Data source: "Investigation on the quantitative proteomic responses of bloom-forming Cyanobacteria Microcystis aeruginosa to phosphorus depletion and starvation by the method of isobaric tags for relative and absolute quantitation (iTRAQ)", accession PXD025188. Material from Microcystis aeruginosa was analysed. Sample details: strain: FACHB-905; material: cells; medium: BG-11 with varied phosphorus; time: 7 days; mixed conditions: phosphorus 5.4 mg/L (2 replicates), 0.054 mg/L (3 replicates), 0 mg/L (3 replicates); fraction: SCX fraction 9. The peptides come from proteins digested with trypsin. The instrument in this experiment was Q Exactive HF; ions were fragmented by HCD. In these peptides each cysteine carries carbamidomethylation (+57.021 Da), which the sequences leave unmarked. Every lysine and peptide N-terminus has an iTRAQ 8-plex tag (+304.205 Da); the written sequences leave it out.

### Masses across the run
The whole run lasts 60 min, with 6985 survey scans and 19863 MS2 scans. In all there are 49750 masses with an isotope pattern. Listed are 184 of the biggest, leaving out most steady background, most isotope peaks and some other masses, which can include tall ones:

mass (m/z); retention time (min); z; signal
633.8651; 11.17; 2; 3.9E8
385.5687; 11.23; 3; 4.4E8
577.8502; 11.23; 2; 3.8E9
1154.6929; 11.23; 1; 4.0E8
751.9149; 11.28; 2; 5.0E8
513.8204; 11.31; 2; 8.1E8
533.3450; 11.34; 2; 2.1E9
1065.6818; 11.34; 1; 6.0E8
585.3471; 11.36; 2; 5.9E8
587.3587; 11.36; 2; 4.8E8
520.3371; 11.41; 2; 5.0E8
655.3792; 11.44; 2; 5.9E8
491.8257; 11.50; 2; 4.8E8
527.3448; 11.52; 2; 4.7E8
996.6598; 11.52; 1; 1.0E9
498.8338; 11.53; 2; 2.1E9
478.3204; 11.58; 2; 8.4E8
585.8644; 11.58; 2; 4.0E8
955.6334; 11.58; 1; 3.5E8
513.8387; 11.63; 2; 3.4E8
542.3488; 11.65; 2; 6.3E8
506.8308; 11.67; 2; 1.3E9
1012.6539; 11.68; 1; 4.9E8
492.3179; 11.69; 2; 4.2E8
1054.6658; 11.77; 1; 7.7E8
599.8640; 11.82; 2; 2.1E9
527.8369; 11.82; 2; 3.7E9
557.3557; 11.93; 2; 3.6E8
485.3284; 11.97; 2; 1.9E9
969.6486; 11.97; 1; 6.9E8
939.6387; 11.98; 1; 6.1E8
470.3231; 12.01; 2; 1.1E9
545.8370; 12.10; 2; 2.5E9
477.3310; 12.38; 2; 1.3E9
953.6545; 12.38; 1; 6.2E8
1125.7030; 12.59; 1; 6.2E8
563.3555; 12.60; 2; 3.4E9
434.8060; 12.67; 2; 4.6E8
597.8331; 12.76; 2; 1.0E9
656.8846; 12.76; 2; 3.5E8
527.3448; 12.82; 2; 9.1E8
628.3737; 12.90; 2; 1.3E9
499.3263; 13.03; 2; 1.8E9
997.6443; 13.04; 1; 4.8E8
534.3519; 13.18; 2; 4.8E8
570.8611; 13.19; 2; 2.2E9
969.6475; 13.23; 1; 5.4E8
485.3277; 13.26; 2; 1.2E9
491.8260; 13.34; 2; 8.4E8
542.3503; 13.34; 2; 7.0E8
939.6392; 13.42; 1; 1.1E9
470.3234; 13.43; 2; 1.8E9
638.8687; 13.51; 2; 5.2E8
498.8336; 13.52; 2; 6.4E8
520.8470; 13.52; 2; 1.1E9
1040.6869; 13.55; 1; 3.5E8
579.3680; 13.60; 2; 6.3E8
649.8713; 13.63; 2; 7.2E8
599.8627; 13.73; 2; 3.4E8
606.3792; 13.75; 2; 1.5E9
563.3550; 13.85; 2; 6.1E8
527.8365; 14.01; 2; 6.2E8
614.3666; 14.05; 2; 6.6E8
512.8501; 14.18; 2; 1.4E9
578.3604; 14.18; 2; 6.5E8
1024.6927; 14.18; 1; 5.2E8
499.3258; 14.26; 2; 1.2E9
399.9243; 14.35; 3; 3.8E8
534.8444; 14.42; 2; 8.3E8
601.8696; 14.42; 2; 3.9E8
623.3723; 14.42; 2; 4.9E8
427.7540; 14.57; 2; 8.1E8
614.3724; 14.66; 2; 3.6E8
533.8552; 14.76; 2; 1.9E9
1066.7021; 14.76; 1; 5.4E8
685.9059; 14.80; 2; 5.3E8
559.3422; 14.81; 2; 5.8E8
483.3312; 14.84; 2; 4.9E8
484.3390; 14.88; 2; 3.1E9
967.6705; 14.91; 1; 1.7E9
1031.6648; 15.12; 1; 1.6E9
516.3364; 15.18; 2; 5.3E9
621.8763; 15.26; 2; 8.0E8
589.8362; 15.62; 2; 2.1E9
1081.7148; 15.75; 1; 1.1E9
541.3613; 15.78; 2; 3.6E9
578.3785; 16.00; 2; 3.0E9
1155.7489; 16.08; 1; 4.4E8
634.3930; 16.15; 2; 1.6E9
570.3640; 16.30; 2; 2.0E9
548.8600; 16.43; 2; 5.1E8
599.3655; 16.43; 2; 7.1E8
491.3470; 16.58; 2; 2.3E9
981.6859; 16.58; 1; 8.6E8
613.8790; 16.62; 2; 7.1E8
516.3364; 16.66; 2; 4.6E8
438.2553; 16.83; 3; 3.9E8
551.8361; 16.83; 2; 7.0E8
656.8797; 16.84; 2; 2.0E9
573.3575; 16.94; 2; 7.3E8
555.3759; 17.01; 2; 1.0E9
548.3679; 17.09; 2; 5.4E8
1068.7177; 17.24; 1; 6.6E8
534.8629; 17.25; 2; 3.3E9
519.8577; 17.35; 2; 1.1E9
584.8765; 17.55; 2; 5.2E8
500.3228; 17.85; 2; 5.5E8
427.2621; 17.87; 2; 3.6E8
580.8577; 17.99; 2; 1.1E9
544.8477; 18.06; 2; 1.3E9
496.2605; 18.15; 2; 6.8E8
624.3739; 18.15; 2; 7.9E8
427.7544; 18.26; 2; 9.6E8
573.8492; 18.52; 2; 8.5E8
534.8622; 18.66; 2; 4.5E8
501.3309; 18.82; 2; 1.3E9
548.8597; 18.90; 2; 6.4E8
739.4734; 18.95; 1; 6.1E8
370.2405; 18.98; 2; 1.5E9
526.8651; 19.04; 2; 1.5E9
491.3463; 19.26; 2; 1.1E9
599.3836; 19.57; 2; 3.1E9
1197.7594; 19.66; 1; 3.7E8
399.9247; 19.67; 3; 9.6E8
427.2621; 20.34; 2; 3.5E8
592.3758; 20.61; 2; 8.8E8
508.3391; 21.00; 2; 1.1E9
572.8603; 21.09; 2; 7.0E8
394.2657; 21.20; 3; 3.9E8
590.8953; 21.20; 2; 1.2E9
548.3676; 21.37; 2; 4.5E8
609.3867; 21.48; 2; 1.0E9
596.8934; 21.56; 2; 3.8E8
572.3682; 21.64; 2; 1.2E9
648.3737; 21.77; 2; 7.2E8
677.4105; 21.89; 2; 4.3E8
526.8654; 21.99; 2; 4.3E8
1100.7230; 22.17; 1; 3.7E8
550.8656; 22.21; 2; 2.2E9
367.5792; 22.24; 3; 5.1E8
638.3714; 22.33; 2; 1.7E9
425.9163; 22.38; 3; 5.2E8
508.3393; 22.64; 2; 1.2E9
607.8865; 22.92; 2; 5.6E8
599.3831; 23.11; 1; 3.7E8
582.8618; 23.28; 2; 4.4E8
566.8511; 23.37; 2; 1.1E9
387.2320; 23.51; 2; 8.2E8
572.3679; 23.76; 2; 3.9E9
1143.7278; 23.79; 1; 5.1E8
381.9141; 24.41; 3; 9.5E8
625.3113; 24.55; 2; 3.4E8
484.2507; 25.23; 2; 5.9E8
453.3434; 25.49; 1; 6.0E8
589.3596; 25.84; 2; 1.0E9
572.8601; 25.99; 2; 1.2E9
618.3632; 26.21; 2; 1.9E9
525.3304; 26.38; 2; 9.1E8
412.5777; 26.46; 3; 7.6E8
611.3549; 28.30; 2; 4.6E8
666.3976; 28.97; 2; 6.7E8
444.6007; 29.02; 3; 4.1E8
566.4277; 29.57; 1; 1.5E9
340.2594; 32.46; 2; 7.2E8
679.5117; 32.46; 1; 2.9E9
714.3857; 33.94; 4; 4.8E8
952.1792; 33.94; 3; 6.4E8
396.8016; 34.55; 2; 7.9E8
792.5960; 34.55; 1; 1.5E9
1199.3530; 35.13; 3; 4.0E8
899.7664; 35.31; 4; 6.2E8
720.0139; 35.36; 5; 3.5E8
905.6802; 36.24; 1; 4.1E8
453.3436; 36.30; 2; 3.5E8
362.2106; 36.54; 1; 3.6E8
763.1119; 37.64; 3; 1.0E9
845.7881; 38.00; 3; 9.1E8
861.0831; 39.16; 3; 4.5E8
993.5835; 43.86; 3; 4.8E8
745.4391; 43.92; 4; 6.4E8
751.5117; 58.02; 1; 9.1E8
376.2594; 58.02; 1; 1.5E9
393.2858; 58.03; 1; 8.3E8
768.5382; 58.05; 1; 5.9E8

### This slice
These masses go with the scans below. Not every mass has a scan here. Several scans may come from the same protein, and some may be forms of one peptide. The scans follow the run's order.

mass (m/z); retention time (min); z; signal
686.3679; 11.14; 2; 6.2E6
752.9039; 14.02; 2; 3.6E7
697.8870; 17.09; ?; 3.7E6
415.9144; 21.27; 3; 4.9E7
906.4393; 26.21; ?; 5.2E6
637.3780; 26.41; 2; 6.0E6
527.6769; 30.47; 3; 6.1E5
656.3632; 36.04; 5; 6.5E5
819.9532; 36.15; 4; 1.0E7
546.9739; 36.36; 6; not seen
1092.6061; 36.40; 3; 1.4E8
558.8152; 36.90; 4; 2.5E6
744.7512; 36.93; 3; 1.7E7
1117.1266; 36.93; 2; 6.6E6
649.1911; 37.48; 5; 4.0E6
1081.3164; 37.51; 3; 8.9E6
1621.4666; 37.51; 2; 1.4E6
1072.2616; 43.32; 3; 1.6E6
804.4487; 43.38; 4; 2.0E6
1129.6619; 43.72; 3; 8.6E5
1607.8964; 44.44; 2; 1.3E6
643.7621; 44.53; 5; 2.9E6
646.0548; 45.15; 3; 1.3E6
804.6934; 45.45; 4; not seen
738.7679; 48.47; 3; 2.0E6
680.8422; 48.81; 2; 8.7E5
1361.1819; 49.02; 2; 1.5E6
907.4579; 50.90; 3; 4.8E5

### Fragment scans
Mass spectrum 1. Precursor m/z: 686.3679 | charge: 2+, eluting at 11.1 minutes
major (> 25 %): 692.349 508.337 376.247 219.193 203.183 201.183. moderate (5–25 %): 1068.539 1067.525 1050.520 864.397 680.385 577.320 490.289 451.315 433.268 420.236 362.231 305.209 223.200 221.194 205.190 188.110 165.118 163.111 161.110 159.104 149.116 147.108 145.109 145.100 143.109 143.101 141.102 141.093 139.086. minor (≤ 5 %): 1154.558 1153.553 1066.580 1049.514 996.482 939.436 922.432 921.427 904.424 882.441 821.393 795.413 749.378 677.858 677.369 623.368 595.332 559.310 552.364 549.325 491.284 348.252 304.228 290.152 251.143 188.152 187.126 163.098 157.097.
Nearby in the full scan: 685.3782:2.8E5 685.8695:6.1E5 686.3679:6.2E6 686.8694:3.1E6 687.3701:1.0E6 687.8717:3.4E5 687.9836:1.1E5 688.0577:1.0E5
Interpretation: ANSN(deam)GN(deam)GK
Est. probability: 0.99
Not ruled out: none close
Marked peaks: 305.209 [tag ion], 348.252 [a1], 376.247 [b1], 451.315 [y1], 490.289 [b2], 508.337 [y2], 549.325 [a3], 559.310 [b3-H2O], 577.320 [b3], 623.368 [y3], 677.369 [precursor-H2O 2+], 677.858 [precursor-NH3 2+], 680.385 [y4], 692.349 [b4], 749.378 [b5], 795.413 [y5], 864.397 [b6], 882.441 [y6], 921.427 [b7], 922.432 [b7 isotope], 996.482 [y7]

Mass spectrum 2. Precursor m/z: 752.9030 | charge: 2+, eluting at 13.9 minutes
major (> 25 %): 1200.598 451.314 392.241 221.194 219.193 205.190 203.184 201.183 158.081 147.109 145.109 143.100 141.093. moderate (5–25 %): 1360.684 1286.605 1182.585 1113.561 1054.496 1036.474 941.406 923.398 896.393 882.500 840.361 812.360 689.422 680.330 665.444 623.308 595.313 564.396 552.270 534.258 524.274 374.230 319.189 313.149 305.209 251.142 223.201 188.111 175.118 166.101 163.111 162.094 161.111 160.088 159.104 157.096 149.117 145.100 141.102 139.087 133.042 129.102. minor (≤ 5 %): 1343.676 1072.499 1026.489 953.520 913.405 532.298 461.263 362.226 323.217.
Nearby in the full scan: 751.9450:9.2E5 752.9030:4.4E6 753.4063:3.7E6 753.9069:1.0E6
Interpretation: SCAGCTIK
Est. probability: 0.99
Not ruled out: none close
Marked peaks: 133.042 [imm C(cam)], 305.209 [tag ion], 392.241 [b1], 451.314 [y1], 524.274 [a2], 534.258 [b2-H2O], 552.270 [b2], 564.396 [y2], 595.313 [a3], 623.308 [b3], 665.444 [y3], 680.330 [b4], 812.360 [a5], 840.361 [b5], 882.500 [y5], 913.405 [a6], 923.398 [b6-H2O], 941.406 [b6], 1026.489 [a7], 1036.474 [b7-H2O], 1054.496 [b7], 1113.561 [y7]

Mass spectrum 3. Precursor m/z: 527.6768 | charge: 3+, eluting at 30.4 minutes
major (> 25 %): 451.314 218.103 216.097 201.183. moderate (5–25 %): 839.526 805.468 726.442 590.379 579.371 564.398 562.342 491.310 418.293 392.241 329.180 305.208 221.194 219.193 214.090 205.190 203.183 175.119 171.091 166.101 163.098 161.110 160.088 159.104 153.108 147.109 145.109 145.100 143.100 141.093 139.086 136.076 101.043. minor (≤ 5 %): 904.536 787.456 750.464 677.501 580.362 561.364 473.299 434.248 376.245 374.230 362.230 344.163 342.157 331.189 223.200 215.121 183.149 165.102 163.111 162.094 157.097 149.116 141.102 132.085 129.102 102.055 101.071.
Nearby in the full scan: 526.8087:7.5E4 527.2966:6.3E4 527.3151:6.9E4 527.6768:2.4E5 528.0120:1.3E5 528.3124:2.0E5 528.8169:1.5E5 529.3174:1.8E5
Interpretation: SVVSQVILK
Est. probability: 0.99
Not ruled out: none close
Marked peaks: 101.071 [imm Q], 305.208 [tag ion], 392.241 [b1], 451.314 [y1], 473.299 [b2-H2O], 491.310 [b2], 564.398 [y2], 590.379 [b3], 787.456 [b5-H2O], 805.468 [b5], 904.536 [b6]

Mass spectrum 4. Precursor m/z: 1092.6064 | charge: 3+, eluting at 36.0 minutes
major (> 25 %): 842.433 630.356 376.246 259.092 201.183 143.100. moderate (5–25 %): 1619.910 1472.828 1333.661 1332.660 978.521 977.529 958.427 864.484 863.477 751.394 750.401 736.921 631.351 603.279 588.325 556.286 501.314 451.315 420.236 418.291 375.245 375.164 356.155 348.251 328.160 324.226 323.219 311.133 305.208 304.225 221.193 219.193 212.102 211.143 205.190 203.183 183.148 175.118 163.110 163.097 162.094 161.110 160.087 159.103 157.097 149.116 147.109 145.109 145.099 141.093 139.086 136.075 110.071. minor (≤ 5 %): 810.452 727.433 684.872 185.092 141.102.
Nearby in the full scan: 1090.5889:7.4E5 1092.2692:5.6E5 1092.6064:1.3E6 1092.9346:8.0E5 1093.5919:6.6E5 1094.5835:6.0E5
Interpretation: APN(deam)YLNPSGNPLIFPTKPDEVNIR
Est. probability: 0.55
Not ruled out: APNYLNPSGNPLIFPTKPDEVNIR with an M+1 precursor [0.25]
Marked peaks for the leading candidate: 136.075 [imm Y], 175.118 [y1], 324.226 [internal-PLI], 348.251 [a1], 356.155 [internal-NPSG], 376.246 [b1], 501.314 [y4], 588.325 [b3], 603.279 [internal-PN(deam)YLN], 630.356 [y5], 736.921 [y10 2+], 751.394 [b4], 810.452 [y11 2+], 842.433 [y7], 864.484 [b5], 978.521 [b6], 1333.661 [b10], 1472.828 [y10], 1619.910 [y11]

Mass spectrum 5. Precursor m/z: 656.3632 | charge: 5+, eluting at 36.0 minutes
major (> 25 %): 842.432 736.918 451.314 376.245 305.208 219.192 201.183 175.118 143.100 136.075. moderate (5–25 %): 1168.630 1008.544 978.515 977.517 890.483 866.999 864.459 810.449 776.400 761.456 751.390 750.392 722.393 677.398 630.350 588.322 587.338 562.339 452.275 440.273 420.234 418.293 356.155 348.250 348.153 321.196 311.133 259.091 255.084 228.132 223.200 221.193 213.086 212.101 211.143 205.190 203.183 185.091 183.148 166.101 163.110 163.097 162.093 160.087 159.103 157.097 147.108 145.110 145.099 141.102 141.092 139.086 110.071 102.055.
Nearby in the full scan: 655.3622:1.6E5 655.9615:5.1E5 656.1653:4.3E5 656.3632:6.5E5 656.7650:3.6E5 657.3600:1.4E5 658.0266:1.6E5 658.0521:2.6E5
Interpretation: APN(deam)YLNPSGNPLIFPTKPDEVNIR with an M+2 precursor
Est. probability: 0.80
Not ruled out: APNYLN(deam)PSGNPLIFPTKPDEVNIR with an M+2 precursor [0.10]
Marked peaks for the leading candidate: 102.055 [imm E], 136.075 [imm Y], 175.118 [y1], 348.250 [a1], 356.155 [internal-NPSG], 376.245 [b1], 588.322 [b3], 630.350 [y5], 736.918 [y10 2+], 751.390 [b4], 810.449 [y11 2+], 842.432 [y7], 864.459 [b5], 866.999 [y12 2+], 978.515 [b6]

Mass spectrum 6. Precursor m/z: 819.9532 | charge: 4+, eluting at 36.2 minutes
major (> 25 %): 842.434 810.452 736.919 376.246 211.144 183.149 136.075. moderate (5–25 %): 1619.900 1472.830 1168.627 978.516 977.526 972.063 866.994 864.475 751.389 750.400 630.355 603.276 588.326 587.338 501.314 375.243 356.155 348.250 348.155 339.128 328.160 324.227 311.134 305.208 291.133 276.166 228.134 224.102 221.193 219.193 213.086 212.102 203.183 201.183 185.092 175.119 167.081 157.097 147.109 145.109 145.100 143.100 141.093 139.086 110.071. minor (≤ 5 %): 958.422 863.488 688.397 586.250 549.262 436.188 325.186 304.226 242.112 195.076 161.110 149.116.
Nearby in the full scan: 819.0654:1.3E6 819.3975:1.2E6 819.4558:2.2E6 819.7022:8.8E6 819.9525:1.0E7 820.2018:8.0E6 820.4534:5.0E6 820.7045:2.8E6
Interpretation: APN(deam)YLNPSGNPLIFPTKPDEVNIR with an M+1 precursor
Est. probability: 0.85
Not ruled out: none close
Marked peaks: 136.075 [imm Y], 157.097 [internal-PS-CO], 167.081 [internal-PS-H2O], 175.119 [y1], 183.149 [internal-PL-CO], 185.092 [internal-PS], 211.144 [internal-PL], 212.102 [internal-NP], 213.086 [internal-PN(deam)], 224.102 [internal-PSG-H2O], 228.134 [internal-LN], 242.112 [internal-PSG], 324.227 [internal-PLI], 325.186 [internal-LNP], 348.250 [a1], 356.155 [internal-NPSG], 376.246 [b1], 501.314 [y4], 588.326 [b3], 603.276 [internal-PN(deam)YLN], 630.355 [y5], 688.397 [y9 2+], 736.919 [y10 2+], 751.389 [b4], 810.452 [y11 2+], 842.434 [y7], 864.475 [b5], 866.994 [y12 2+], 972.063 [y14 2+], 978.516 [b6], 1472.830 [y10], 1619.900 [y11]

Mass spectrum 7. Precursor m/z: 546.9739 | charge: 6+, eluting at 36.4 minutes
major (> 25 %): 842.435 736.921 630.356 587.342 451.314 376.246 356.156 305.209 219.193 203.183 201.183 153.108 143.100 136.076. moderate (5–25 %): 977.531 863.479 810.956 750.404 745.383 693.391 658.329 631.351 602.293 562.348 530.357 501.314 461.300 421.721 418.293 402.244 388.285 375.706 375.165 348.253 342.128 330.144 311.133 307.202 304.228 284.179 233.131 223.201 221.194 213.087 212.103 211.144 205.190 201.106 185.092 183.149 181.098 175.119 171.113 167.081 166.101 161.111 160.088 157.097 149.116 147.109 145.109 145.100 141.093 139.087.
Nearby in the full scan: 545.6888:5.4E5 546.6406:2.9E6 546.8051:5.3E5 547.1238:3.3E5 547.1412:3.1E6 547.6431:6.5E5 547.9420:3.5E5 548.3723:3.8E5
Interpretation: APNYLNPSGNPLIFPTKPDEVNIR with an M+2 precursor
Est. probability: 0.90
Not ruled out: APNYLNPSGN(deam)PLIFPTKPDEVNIR with an M+1 precursor [0.05]
Marked peaks for the leading candidate: 136.076 [imm Y], 175.119 [y1], 342.128 [internal-PDE], 348.253 [a1], 356.156 [internal-NPSG], 375.165 [internal-PNY], 376.246 [b1], 402.244 [y3], 421.721 [y7 2+], 501.314 [y4], 587.342 [b3], 602.293 [internal-PNYLN], 630.356 [y5], 736.921 [y10 2+], 745.383 [y6], 750.404 [b4], 842.435 [y7], 977.531 [b6]

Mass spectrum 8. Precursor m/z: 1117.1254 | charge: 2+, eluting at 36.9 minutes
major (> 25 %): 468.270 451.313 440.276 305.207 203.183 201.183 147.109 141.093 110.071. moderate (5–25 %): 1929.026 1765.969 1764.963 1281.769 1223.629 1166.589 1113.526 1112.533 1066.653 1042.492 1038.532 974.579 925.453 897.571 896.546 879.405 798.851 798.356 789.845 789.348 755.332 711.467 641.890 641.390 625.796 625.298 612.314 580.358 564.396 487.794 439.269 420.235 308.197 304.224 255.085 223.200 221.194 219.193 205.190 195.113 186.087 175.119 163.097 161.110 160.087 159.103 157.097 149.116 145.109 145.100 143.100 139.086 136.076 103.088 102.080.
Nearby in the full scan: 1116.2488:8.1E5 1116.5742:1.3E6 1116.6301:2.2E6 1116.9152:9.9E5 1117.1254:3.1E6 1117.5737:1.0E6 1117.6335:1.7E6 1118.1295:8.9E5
Interpretation: YPSSGELQGIGQFLK with an M+1 precursor
Est. probability: 0.99
Not ruled out: none close
Marked peaks: 136.076 [imm Y], 440.276 [a1], 451.313 [y1], 468.270 [b1], 564.396 [y2], 711.467 [y3], 896.546 [y5], 925.453 [b6], 1038.532 [b7], 1066.653 [y7], 1166.589 [b8], 1223.629 [b9], 1764.963 [y14], 1765.969 [y14 isotope]

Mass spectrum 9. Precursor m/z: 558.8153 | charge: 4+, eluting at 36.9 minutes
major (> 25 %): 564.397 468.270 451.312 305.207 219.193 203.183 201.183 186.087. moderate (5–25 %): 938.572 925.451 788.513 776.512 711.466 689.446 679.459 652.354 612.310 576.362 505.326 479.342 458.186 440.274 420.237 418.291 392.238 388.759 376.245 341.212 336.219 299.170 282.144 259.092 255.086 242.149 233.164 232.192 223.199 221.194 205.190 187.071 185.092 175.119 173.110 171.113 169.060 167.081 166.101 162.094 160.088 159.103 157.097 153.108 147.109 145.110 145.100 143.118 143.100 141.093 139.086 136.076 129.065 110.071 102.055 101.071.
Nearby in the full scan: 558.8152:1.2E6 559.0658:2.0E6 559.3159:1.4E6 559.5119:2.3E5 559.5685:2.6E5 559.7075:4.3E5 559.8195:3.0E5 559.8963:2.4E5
Interpretation: YPSSGELQGIGQFLK
Est. probability: 0.99
Not ruled out: none close
Marked peaks: 101.071 [imm Q], 102.055 [imm E], 136.076 [imm Y], 299.170 [internal-LQG], 305.207 [tag ion], 440.274 [a1], 451.312 [y1], 458.186 [internal-PSSGE], 468.270 [b1], 505.326 [y6 2+], 564.397 [y2], 652.354 [b3], 711.466 [y3], 925.451 [b6]

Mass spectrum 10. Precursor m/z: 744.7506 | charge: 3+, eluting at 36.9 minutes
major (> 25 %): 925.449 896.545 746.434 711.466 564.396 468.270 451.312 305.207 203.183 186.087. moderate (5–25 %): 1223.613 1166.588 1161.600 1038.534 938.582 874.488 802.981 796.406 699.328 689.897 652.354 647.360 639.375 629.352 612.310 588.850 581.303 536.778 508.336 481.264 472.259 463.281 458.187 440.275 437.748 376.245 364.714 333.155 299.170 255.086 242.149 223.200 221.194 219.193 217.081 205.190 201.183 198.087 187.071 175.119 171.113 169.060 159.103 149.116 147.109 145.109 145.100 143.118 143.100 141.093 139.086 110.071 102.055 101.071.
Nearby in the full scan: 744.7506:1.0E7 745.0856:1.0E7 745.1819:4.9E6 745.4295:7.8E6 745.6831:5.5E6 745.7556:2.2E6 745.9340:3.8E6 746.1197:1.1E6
Same neutral mass as scan 9, at another charge and at about the same time. Recurring here: that scan's b1, b3, b6, y1, y2 and y3.
Interpretation: YPSSGELQGIGQFLK
Est. probability: 0.99
Not ruled out: none close
Marked peaks: 101.071 [imm Q], 102.055 [imm E], 299.170 [internal-LQG], 333.155 [internal-GQF], 440.275 [a1], 451.312 [y1], 458.187 [internal-PSSGE], 468.270 [b1], 564.396 [y2], 652.354 [b3], 711.466 [y3], 796.406 [b5], 896.545 [y5], 925.449 [b6], 1038.534 [b7], 1166.588 [b8], 1223.613 [b9]

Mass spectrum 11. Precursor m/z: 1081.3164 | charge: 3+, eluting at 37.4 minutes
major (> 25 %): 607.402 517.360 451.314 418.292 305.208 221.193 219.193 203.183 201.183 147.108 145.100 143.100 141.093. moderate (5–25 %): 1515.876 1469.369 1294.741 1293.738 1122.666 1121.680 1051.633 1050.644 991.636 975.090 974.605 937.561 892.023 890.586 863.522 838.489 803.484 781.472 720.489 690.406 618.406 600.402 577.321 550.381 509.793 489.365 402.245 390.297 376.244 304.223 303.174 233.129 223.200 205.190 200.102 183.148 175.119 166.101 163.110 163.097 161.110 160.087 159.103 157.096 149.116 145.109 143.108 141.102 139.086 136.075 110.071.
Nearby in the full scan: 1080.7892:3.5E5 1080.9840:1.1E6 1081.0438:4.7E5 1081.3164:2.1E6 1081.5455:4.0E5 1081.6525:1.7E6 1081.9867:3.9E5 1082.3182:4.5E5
Interpretation: LVTYGVLAGDKGPIEQTGLIGVK with an M+1 precursor
Est. probability: 0.98
Not ruled out: none close
Marked peaks: 136.075 [imm Y], 157.096 [internal-GV], 305.208 [tag ion], 390.297 [a1], 418.292 [b1], 451.314 [y1], 489.365 [a2], 517.360 [b2], 550.381 [y2], 600.402 [b3-H2O], 607.402 [y3], 618.406 [b3], 720.489 [y4], 781.472 [b4], 838.489 [b5], 863.522 [b11 2+], 890.586 [y6], 892.023 [b12 2+], 937.561 [b6], 974.605 [y13 2+], 991.636 [y7], 1050.644 [b7], 1051.633 [y15-H2O 2+], 1121.680 [b8], 1293.738 [b10], 1294.741 [b10 isotope], 1515.876 [y12]

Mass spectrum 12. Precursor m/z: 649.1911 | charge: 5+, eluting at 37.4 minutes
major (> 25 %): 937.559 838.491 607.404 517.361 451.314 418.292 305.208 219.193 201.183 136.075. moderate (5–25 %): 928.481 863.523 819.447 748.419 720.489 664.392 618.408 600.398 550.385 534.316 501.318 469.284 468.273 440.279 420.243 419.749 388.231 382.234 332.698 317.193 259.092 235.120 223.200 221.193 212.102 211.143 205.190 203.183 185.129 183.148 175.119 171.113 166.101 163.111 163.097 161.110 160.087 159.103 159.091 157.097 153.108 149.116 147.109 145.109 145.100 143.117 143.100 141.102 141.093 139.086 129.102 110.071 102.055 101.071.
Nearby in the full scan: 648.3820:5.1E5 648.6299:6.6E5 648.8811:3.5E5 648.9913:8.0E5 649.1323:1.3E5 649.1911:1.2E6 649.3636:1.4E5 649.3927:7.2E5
Interpretation: LVTYGVLAGDKGPIEQTGLIGVK with an M+1 precursor
Est. probability: 0.85
Not ruled out: none close
Marked peaks: 101.071 [imm Q], 102.055 [imm E], 129.102 [internal-GV-CO], 136.075 [imm Y], 143.117 [internal-GL-CO], 157.097 [internal-GV], 171.113 [internal-GL], 183.148 [internal-PI-CO], 185.129 [internal-LA], 211.143 [internal-PI], 305.208 [tag ion], 418.292 [b1], 451.314 [y1], 517.361 [b2], 550.385 [y2], 600.398 [b3-H2O], 607.404 [y3], 618.408 [b3], 720.489 [y4], 838.491 [b5], 863.523 [b11 2+], 937.559 [b6]

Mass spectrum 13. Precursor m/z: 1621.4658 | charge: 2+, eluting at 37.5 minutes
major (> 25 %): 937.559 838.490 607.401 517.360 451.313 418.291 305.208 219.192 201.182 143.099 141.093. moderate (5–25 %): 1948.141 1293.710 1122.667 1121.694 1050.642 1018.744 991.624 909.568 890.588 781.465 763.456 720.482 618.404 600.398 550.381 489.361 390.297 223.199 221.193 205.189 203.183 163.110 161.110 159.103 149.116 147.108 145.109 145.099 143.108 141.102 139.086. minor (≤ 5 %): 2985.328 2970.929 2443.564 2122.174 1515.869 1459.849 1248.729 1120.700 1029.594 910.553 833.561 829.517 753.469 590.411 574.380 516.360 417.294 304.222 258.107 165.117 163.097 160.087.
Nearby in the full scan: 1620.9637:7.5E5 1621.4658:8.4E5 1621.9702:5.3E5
Interpretation: LVTYGVLAGDKGPIEQTGLIGVK with an M+1 precursor
Est. probability: 0.98
Not ruled out: none close
Marked peaks: 258.107 [internal-EQ], 305.208 [tag ion], 390.297 [a1], 418.291 [b1], 451.313 [y1], 489.361 [a2], 517.360 [b2], 550.381 [y2], 590.411 [a3], 600.398 [b3-H2O], 607.401 [y3], 618.404 [b3], 720.482 [y4], 753.469 [a4], 763.456 [b4-H2O], 781.465 [b4], 833.561 [y5], 838.490 [b5], 890.588 [y6], 937.559 [b6], 991.624 [y7], 1050.642 [b7], 1248.729 [y9], 1293.710 [b10], 1515.869 [y12]

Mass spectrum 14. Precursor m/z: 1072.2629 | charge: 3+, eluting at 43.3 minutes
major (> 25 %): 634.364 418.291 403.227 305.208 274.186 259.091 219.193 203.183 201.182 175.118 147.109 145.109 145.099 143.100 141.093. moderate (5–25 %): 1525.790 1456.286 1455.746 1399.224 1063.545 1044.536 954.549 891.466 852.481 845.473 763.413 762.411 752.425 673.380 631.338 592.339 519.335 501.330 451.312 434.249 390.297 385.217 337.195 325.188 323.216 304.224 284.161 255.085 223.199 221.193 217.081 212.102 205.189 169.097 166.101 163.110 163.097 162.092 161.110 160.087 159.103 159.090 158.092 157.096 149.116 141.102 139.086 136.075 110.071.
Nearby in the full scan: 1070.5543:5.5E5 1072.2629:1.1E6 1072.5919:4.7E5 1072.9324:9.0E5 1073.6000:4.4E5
Interpretation: ITN(deam)EAGATISTFSLKPETILDEVR
Est. probability: 0.99
Not ruled out: none close
Marked peaks: 158.092 [y1-NH3], 175.118 [y1], 274.186 [y2], 305.208 [tag ion], 385.217 [y3-H2O], 390.297 [a1], 403.227 [y3], 418.291 [b1], 501.330 [b2-H2O], 519.335 [b2], 631.338 [y5], 634.364 [b3], 752.425 [y10 2+], 763.413 [b4], 845.473 [y7], 852.481 [y12 2+], 891.466 [b6], 1063.545 [b8], 1399.224 [y23 2+]

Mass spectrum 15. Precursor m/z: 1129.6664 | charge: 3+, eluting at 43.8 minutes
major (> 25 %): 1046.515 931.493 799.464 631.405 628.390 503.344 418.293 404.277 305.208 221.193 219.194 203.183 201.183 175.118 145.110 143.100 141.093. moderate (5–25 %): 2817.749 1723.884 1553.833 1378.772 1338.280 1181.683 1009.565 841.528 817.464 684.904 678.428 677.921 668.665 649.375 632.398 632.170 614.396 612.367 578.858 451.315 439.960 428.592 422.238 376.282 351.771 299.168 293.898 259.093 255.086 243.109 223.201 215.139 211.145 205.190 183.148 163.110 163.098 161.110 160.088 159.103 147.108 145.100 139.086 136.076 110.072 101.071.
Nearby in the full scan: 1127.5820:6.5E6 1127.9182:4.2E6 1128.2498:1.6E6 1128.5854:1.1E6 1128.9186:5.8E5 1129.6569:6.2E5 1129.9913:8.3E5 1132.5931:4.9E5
Interpretation: VVQPLTLNQAIELALKN(deam)NQTLQTAR with an M+1 precursor
Est. probability: 0.80
Not ruled out: VVQPLTLNQAIELALKNNQTLQTAR with an M+2 precursor [0.05]
Marked peaks for the leading candidate: 101.071 [imm Q], 175.118 [y1], 305.208 [tag ion], 376.282 [a1], 404.277 [b1], 503.344 [b2], 631.405 [b3], 817.464 [y7], 841.528 [b5], 931.493 [y8], 1009.565 [y15 2+], 1046.515 [y9]

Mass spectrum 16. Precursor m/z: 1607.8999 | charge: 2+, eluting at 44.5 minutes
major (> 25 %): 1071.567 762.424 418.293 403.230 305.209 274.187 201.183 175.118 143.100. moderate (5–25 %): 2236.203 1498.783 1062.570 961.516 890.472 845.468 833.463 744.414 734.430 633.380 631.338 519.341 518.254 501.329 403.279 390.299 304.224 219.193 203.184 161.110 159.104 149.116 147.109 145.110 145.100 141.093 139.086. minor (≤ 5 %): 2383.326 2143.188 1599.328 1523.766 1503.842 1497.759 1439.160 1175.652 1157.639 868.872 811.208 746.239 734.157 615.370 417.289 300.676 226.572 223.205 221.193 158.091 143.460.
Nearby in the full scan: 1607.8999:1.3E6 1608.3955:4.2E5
Interpretation: ITNEAGATISTFSLKPETILDEVR with an M+1 precursor
Est. probability: 0.99
Not ruled out: none close
Marked peaks: 158.091 [y1-NH3], 175.118 [y1], 274.187 [y2], 305.209 [tag ion], 390.299 [a1], 403.230 [y3], 418.293 [b1], 501.329 [b2-H2O], 518.254 [y4], 519.341 [b2], 615.370 [b3-H2O], 631.338 [y5], 633.380 [b3], 734.430 [a4], 744.414 [y6], 762.424 [b4], 833.463 [b5], 845.468 [y7], 890.472 [b6], 961.516 [b7], 1062.570 [b8], 1071.567 [y9], 1157.639 [b9-H2O], 1175.652 [b9], 1503.842 [y10], 2143.188 [b15], 2236.203 [y17-NH3]

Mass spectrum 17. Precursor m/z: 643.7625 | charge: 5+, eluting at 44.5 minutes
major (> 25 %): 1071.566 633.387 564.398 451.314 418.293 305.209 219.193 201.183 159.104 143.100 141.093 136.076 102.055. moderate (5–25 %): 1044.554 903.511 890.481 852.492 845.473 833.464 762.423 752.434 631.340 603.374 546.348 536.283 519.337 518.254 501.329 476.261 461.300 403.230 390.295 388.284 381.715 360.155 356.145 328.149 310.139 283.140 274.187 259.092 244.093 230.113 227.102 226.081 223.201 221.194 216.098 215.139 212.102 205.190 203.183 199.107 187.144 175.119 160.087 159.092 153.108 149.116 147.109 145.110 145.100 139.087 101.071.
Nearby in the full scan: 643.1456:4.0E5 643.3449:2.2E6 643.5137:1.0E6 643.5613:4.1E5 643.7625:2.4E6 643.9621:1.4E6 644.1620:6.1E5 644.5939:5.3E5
Interpretation: ITNEAGATISTFSLKPETILDEVR with an M+1 precursor
Est. probability: 0.99
Not ruled out: none close
Marked peaks: 102.055 [imm E], 175.119 [y1], 212.102 [internal-GAT-H2O], 230.113 [internal-GAT], 274.187 [y2], 305.209 [tag ion], 310.139 [internal-PET-H2O], 328.149 [internal-PET], 390.295 [a1], 403.230 [y3], 418.293 [b1], 501.329 [b2-H2O], 518.254 [y4], 519.337 [b2], 536.283 [y9 2+], 631.340 [y5], 633.387 [b3], 752.434 [y10 2+], 762.423 [b4], 833.464 [b5], 845.473 [y7], 852.492 [y12 2+], 890.481 [b6], 1044.554 [b8-H2O], 1071.566 [y9]

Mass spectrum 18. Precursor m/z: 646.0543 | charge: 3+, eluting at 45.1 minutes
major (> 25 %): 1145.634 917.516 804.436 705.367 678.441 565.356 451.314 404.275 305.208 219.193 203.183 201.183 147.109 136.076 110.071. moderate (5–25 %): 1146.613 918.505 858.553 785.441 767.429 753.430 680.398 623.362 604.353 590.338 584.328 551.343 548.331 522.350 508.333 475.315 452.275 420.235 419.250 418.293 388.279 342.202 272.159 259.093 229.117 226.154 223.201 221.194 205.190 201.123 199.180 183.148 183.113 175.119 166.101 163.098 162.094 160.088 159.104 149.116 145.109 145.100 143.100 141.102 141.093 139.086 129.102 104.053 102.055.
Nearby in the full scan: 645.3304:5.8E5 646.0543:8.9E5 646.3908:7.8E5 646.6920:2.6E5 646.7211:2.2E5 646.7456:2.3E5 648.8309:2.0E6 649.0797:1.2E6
Interpretation: VADDVILDLINK
Est. probability: 0.99
Not ruled out: none close
Marked peaks: 305.208 [tag ion], 342.202 [internal-ILD], 404.275 [b1], 451.314 [y1], 475.315 [b2], 548.331 [y2-NH3], 565.356 [y2], 590.338 [b3], 678.441 [y3], 705.367 [b4], 804.436 [b5], 917.516 [b6], 1145.634 [b8]

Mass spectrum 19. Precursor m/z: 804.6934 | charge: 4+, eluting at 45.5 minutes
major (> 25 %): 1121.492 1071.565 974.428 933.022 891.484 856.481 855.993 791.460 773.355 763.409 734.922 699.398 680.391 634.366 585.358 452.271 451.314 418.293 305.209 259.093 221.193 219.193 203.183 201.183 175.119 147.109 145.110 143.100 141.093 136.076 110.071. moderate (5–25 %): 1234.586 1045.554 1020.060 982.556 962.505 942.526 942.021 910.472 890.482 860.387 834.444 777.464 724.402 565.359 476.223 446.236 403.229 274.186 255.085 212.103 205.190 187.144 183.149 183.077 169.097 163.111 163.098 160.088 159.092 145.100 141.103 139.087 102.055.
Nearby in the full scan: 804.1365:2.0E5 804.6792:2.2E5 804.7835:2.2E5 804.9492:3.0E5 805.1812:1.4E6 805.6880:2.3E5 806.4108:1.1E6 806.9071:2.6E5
Interpretation: ITN(deam)EAGATISTFSLKPETILDEVR with an M+1 precursor
Est. probability: 0.75
Not ruled out: none close
Marked peaks: 102.055 [imm E], 175.119 [y1], 274.186 [y2], 305.209 [tag ion], 403.229 [y3], 418.293 [b1], 634.366 [b3], 680.391 [y15 3+], 763.409 [b4], 834.444 [b5], 891.484 [b6], 962.505 [b7], 1020.060 [y15 2+], 1045.554 [b8-H2O], 1071.565 [y9]

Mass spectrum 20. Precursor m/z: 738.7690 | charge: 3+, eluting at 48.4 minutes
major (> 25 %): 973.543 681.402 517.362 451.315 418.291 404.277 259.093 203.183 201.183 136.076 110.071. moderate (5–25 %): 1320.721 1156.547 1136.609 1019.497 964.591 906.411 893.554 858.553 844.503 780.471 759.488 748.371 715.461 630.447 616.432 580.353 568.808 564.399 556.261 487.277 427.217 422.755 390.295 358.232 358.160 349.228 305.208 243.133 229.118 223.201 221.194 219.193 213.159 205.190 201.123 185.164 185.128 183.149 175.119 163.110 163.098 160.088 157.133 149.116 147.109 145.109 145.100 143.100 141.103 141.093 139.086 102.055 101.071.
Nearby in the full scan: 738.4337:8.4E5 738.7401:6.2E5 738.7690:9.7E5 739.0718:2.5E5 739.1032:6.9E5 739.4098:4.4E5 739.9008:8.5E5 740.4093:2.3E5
Interpretation: IPTVEEYLAIVTEK with an M+1 precursor
Est. probability: 0.99
Not ruled out: none close
Marked peaks: 102.055 [imm E], 136.076 [imm Y], 157.133 [internal-LA-CO], 185.128 [internal-LA], 185.164 [internal-IV-CO], 201.123 [internal-TV], 213.159 [internal-IV], 229.118 [internal-VE], 259.093 [internal-EE], 305.208 [tag ion], 358.160 [internal-VEE], 390.295 [a1], 418.291 [b1], 427.217 [internal-PTVE], 451.315 [y1], 556.261 [internal-PTVEE], 580.353 [y2], 681.402 [y3], 715.461 [b4], 780.471 [y4], 844.503 [b5], 893.554 [y5], 964.591 [y6], 973.543 [b6], 1136.609 [b7], 1320.721 [b9]

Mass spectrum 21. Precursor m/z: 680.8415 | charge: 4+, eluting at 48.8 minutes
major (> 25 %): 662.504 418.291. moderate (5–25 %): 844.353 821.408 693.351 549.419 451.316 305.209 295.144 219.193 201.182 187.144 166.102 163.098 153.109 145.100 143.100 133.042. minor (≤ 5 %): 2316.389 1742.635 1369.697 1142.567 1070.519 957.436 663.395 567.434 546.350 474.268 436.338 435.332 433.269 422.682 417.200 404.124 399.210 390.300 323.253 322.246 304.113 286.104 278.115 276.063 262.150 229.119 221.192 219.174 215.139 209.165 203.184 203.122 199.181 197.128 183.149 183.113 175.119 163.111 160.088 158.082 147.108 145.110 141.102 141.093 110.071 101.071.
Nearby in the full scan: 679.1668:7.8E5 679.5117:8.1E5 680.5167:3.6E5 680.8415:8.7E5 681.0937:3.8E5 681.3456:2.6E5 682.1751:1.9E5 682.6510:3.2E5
Interpretation: ICDQISDTILDALLSQDDHSR with an M+1 precursor
Est. probability: 0.99
Not ruled out: none close
Marked peaks: 101.071 [imm Q], 110.071 [imm H], 133.042 [imm C(cam)], 175.119 [y1], 262.150 [y2], 286.104 [internal-SDT-H2O], 304.113 [internal-SDT], 390.300 [a1], 399.210 [y3], 404.124 [internal-CDQ], 417.200 [internal-ISDT], 418.291 [b1], 422.682 [y7 2+], 693.351 [b3], 821.408 [b4], 844.353 [y7], 957.436 [y8], 1070.519 [y9]

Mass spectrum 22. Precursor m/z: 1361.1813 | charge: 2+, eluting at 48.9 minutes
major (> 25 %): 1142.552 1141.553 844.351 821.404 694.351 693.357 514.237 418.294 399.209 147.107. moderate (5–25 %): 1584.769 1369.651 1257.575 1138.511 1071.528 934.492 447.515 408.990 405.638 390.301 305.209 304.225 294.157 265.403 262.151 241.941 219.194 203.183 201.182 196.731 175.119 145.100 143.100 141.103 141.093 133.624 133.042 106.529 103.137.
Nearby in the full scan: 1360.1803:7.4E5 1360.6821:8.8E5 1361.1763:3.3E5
Interpretation: ICDQISDTILDALLSQDDHSR with an M+2 precursor
Est. probability: 0.99
Not ruled out: none close
Marked peaks: 133.042 [imm C(cam)], 175.119 [y1], 262.151 [y2], 390.301 [a1], 399.209 [y3], 418.294 [b1], 514.237 [y4], 693.357 [b3], 821.404 [b4], 844.351 [y7], 934.492 [b5], 1071.528 [y19 2+], 1141.553 [y10], 1142.552 [y10 isotope], 1369.651 [y12]

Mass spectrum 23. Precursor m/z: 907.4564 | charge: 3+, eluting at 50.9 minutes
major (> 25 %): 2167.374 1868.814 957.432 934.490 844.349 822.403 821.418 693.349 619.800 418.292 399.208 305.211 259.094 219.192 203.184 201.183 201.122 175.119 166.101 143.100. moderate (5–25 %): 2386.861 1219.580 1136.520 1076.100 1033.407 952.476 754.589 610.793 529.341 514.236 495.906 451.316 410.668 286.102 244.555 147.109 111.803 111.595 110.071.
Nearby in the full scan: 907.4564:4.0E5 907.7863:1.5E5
Interpretation: ICDQISDTILDALLSQDDHSR with an M+1 precursor
Est. probability: 0.90
Not ruled out: none close
Marked peaks: 110.071 [imm H], 175.119 [y1], 201.122 [internal-IS], 305.211 [tag ion], 399.208 [y3], 418.292 [b1], 514.236 [y4], 693.349 [b3], 821.418 [b4], 844.349 [y7], 934.490 [b5], 957.432 [y8], 1219.580 [b8-H2O]

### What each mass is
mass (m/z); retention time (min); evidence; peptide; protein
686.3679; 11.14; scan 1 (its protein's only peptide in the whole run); ANSN(deam)GN(deam)GK; dnaJ (rests on one peptide)
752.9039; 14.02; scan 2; SCAGCTIK; Aconitate hydratase B (B0JK92)
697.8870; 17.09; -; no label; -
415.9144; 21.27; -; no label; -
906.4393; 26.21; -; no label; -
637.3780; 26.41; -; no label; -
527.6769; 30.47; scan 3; SVVSQVILK; apcD
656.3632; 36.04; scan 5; APN(deam)YLNPSGNPLIFPTKPDEVNIR with an M+2 precursor (uncertain); Outer membrane efflux protein (B0JUA7)
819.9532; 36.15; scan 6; APN(deam)YLNPSGNPLIFPTKPDEVNIR with an M+1 precursor; Outer membrane efflux protein (B0JUA7)
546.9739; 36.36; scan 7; APNYLNPSGNPLIFPTKPDEVNIR with an M+2 precursor; Outer membrane efflux protein (B0JUA7)
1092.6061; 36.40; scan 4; APN(deam)YLNPSGNPLIFPTKPDEVNIR (uncertain); Outer membrane efflux protein (B0JUA7)
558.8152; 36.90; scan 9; YPSSGELQGIGQFLK; apcD
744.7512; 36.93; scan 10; YPSSGELQGIGQFLK; apcD
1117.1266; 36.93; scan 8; YPSSGELQGIGQFLK with an M+1 precursor; apcD
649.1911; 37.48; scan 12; LVTYGVLAGDKGPIEQTGLIGVK with an M+1 precursor; apcD
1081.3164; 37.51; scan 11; LVTYGVLAGDKGPIEQTGLIGVK with an M+1 precursor; apcD
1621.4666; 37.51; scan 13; LVTYGVLAGDKGPIEQTGLIGVK with an M+1 precursor; apcD
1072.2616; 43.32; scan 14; ITN(deam)EAGATISTFSLKPETILDEVR; Aconitate hydratase B (B0JK92)
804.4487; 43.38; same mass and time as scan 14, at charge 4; ITN(deam)EAGATISTFSLKPETILDEVR; Aconitate hydratase B (B0JK92)
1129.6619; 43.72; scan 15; VVQPLTLNQAIELALKN(deam)NQTLQTAR with an M+1 precursor (uncertain); Outer membrane efflux protein (B0JUA7)
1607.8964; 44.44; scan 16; ITNEAGATISTFSLKPETILDEVR with an M+1 precursor; Aconitate hydratase B (B0JK92)
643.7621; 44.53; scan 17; ITNEAGATISTFSLKPETILDEVR with an M+1 precursor; Aconitate hydratase B (B0JK92)
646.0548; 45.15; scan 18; VADDVILDLINK; metK
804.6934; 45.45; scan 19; ITN(deam)EAGATISTFSLKPETILDEVR with an M+1 precursor (uncertain); Aconitate hydratase B (B0JK92), if the peptide is right
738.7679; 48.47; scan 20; IPTVEEYLAIVTEK with an M+1 precursor; Aconitate hydratase B (B0JK92)
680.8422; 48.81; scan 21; ICDQISDTILDALLSQDDHSR with an M+1 precursor; metK
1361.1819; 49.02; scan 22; ICDQISDTILDALLSQDDHSR with an M+2 precursor; metK
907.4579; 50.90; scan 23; ICDQISDTILDALLSQDDHSR with an M+1 precursor; metK

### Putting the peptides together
- Scans 2, 14, 16, 17 and 20: 3 peptides of Aconitate hydratase B (MAE_61240, B0JK92). These scans cover residues 307-330, 593-600 and 809-822 of its 869 residues. Scan 19 may belong here too.
- Scans 3, 8, 9, 10, 11, 12 and 13: 3 peptides of Allophycocyanin-B (apcD, B0JUJ7). These scans cover residues 2-10, 17-31 and 91-113 of its 161 residues.
- Scans 4, 5, 6, 7 and 15: 2 peptides of Outer membrane efflux protein (MAE_14730, B0JUA7). These scans cover residues 64-112 of its 511 residues.
- Scans 18, 21, 22 and 23: 2 peptides of S-adenosylmethionine synthase (metK, B0JUH1). These scans cover residues 20-40 and 342-353 of its 416 residues.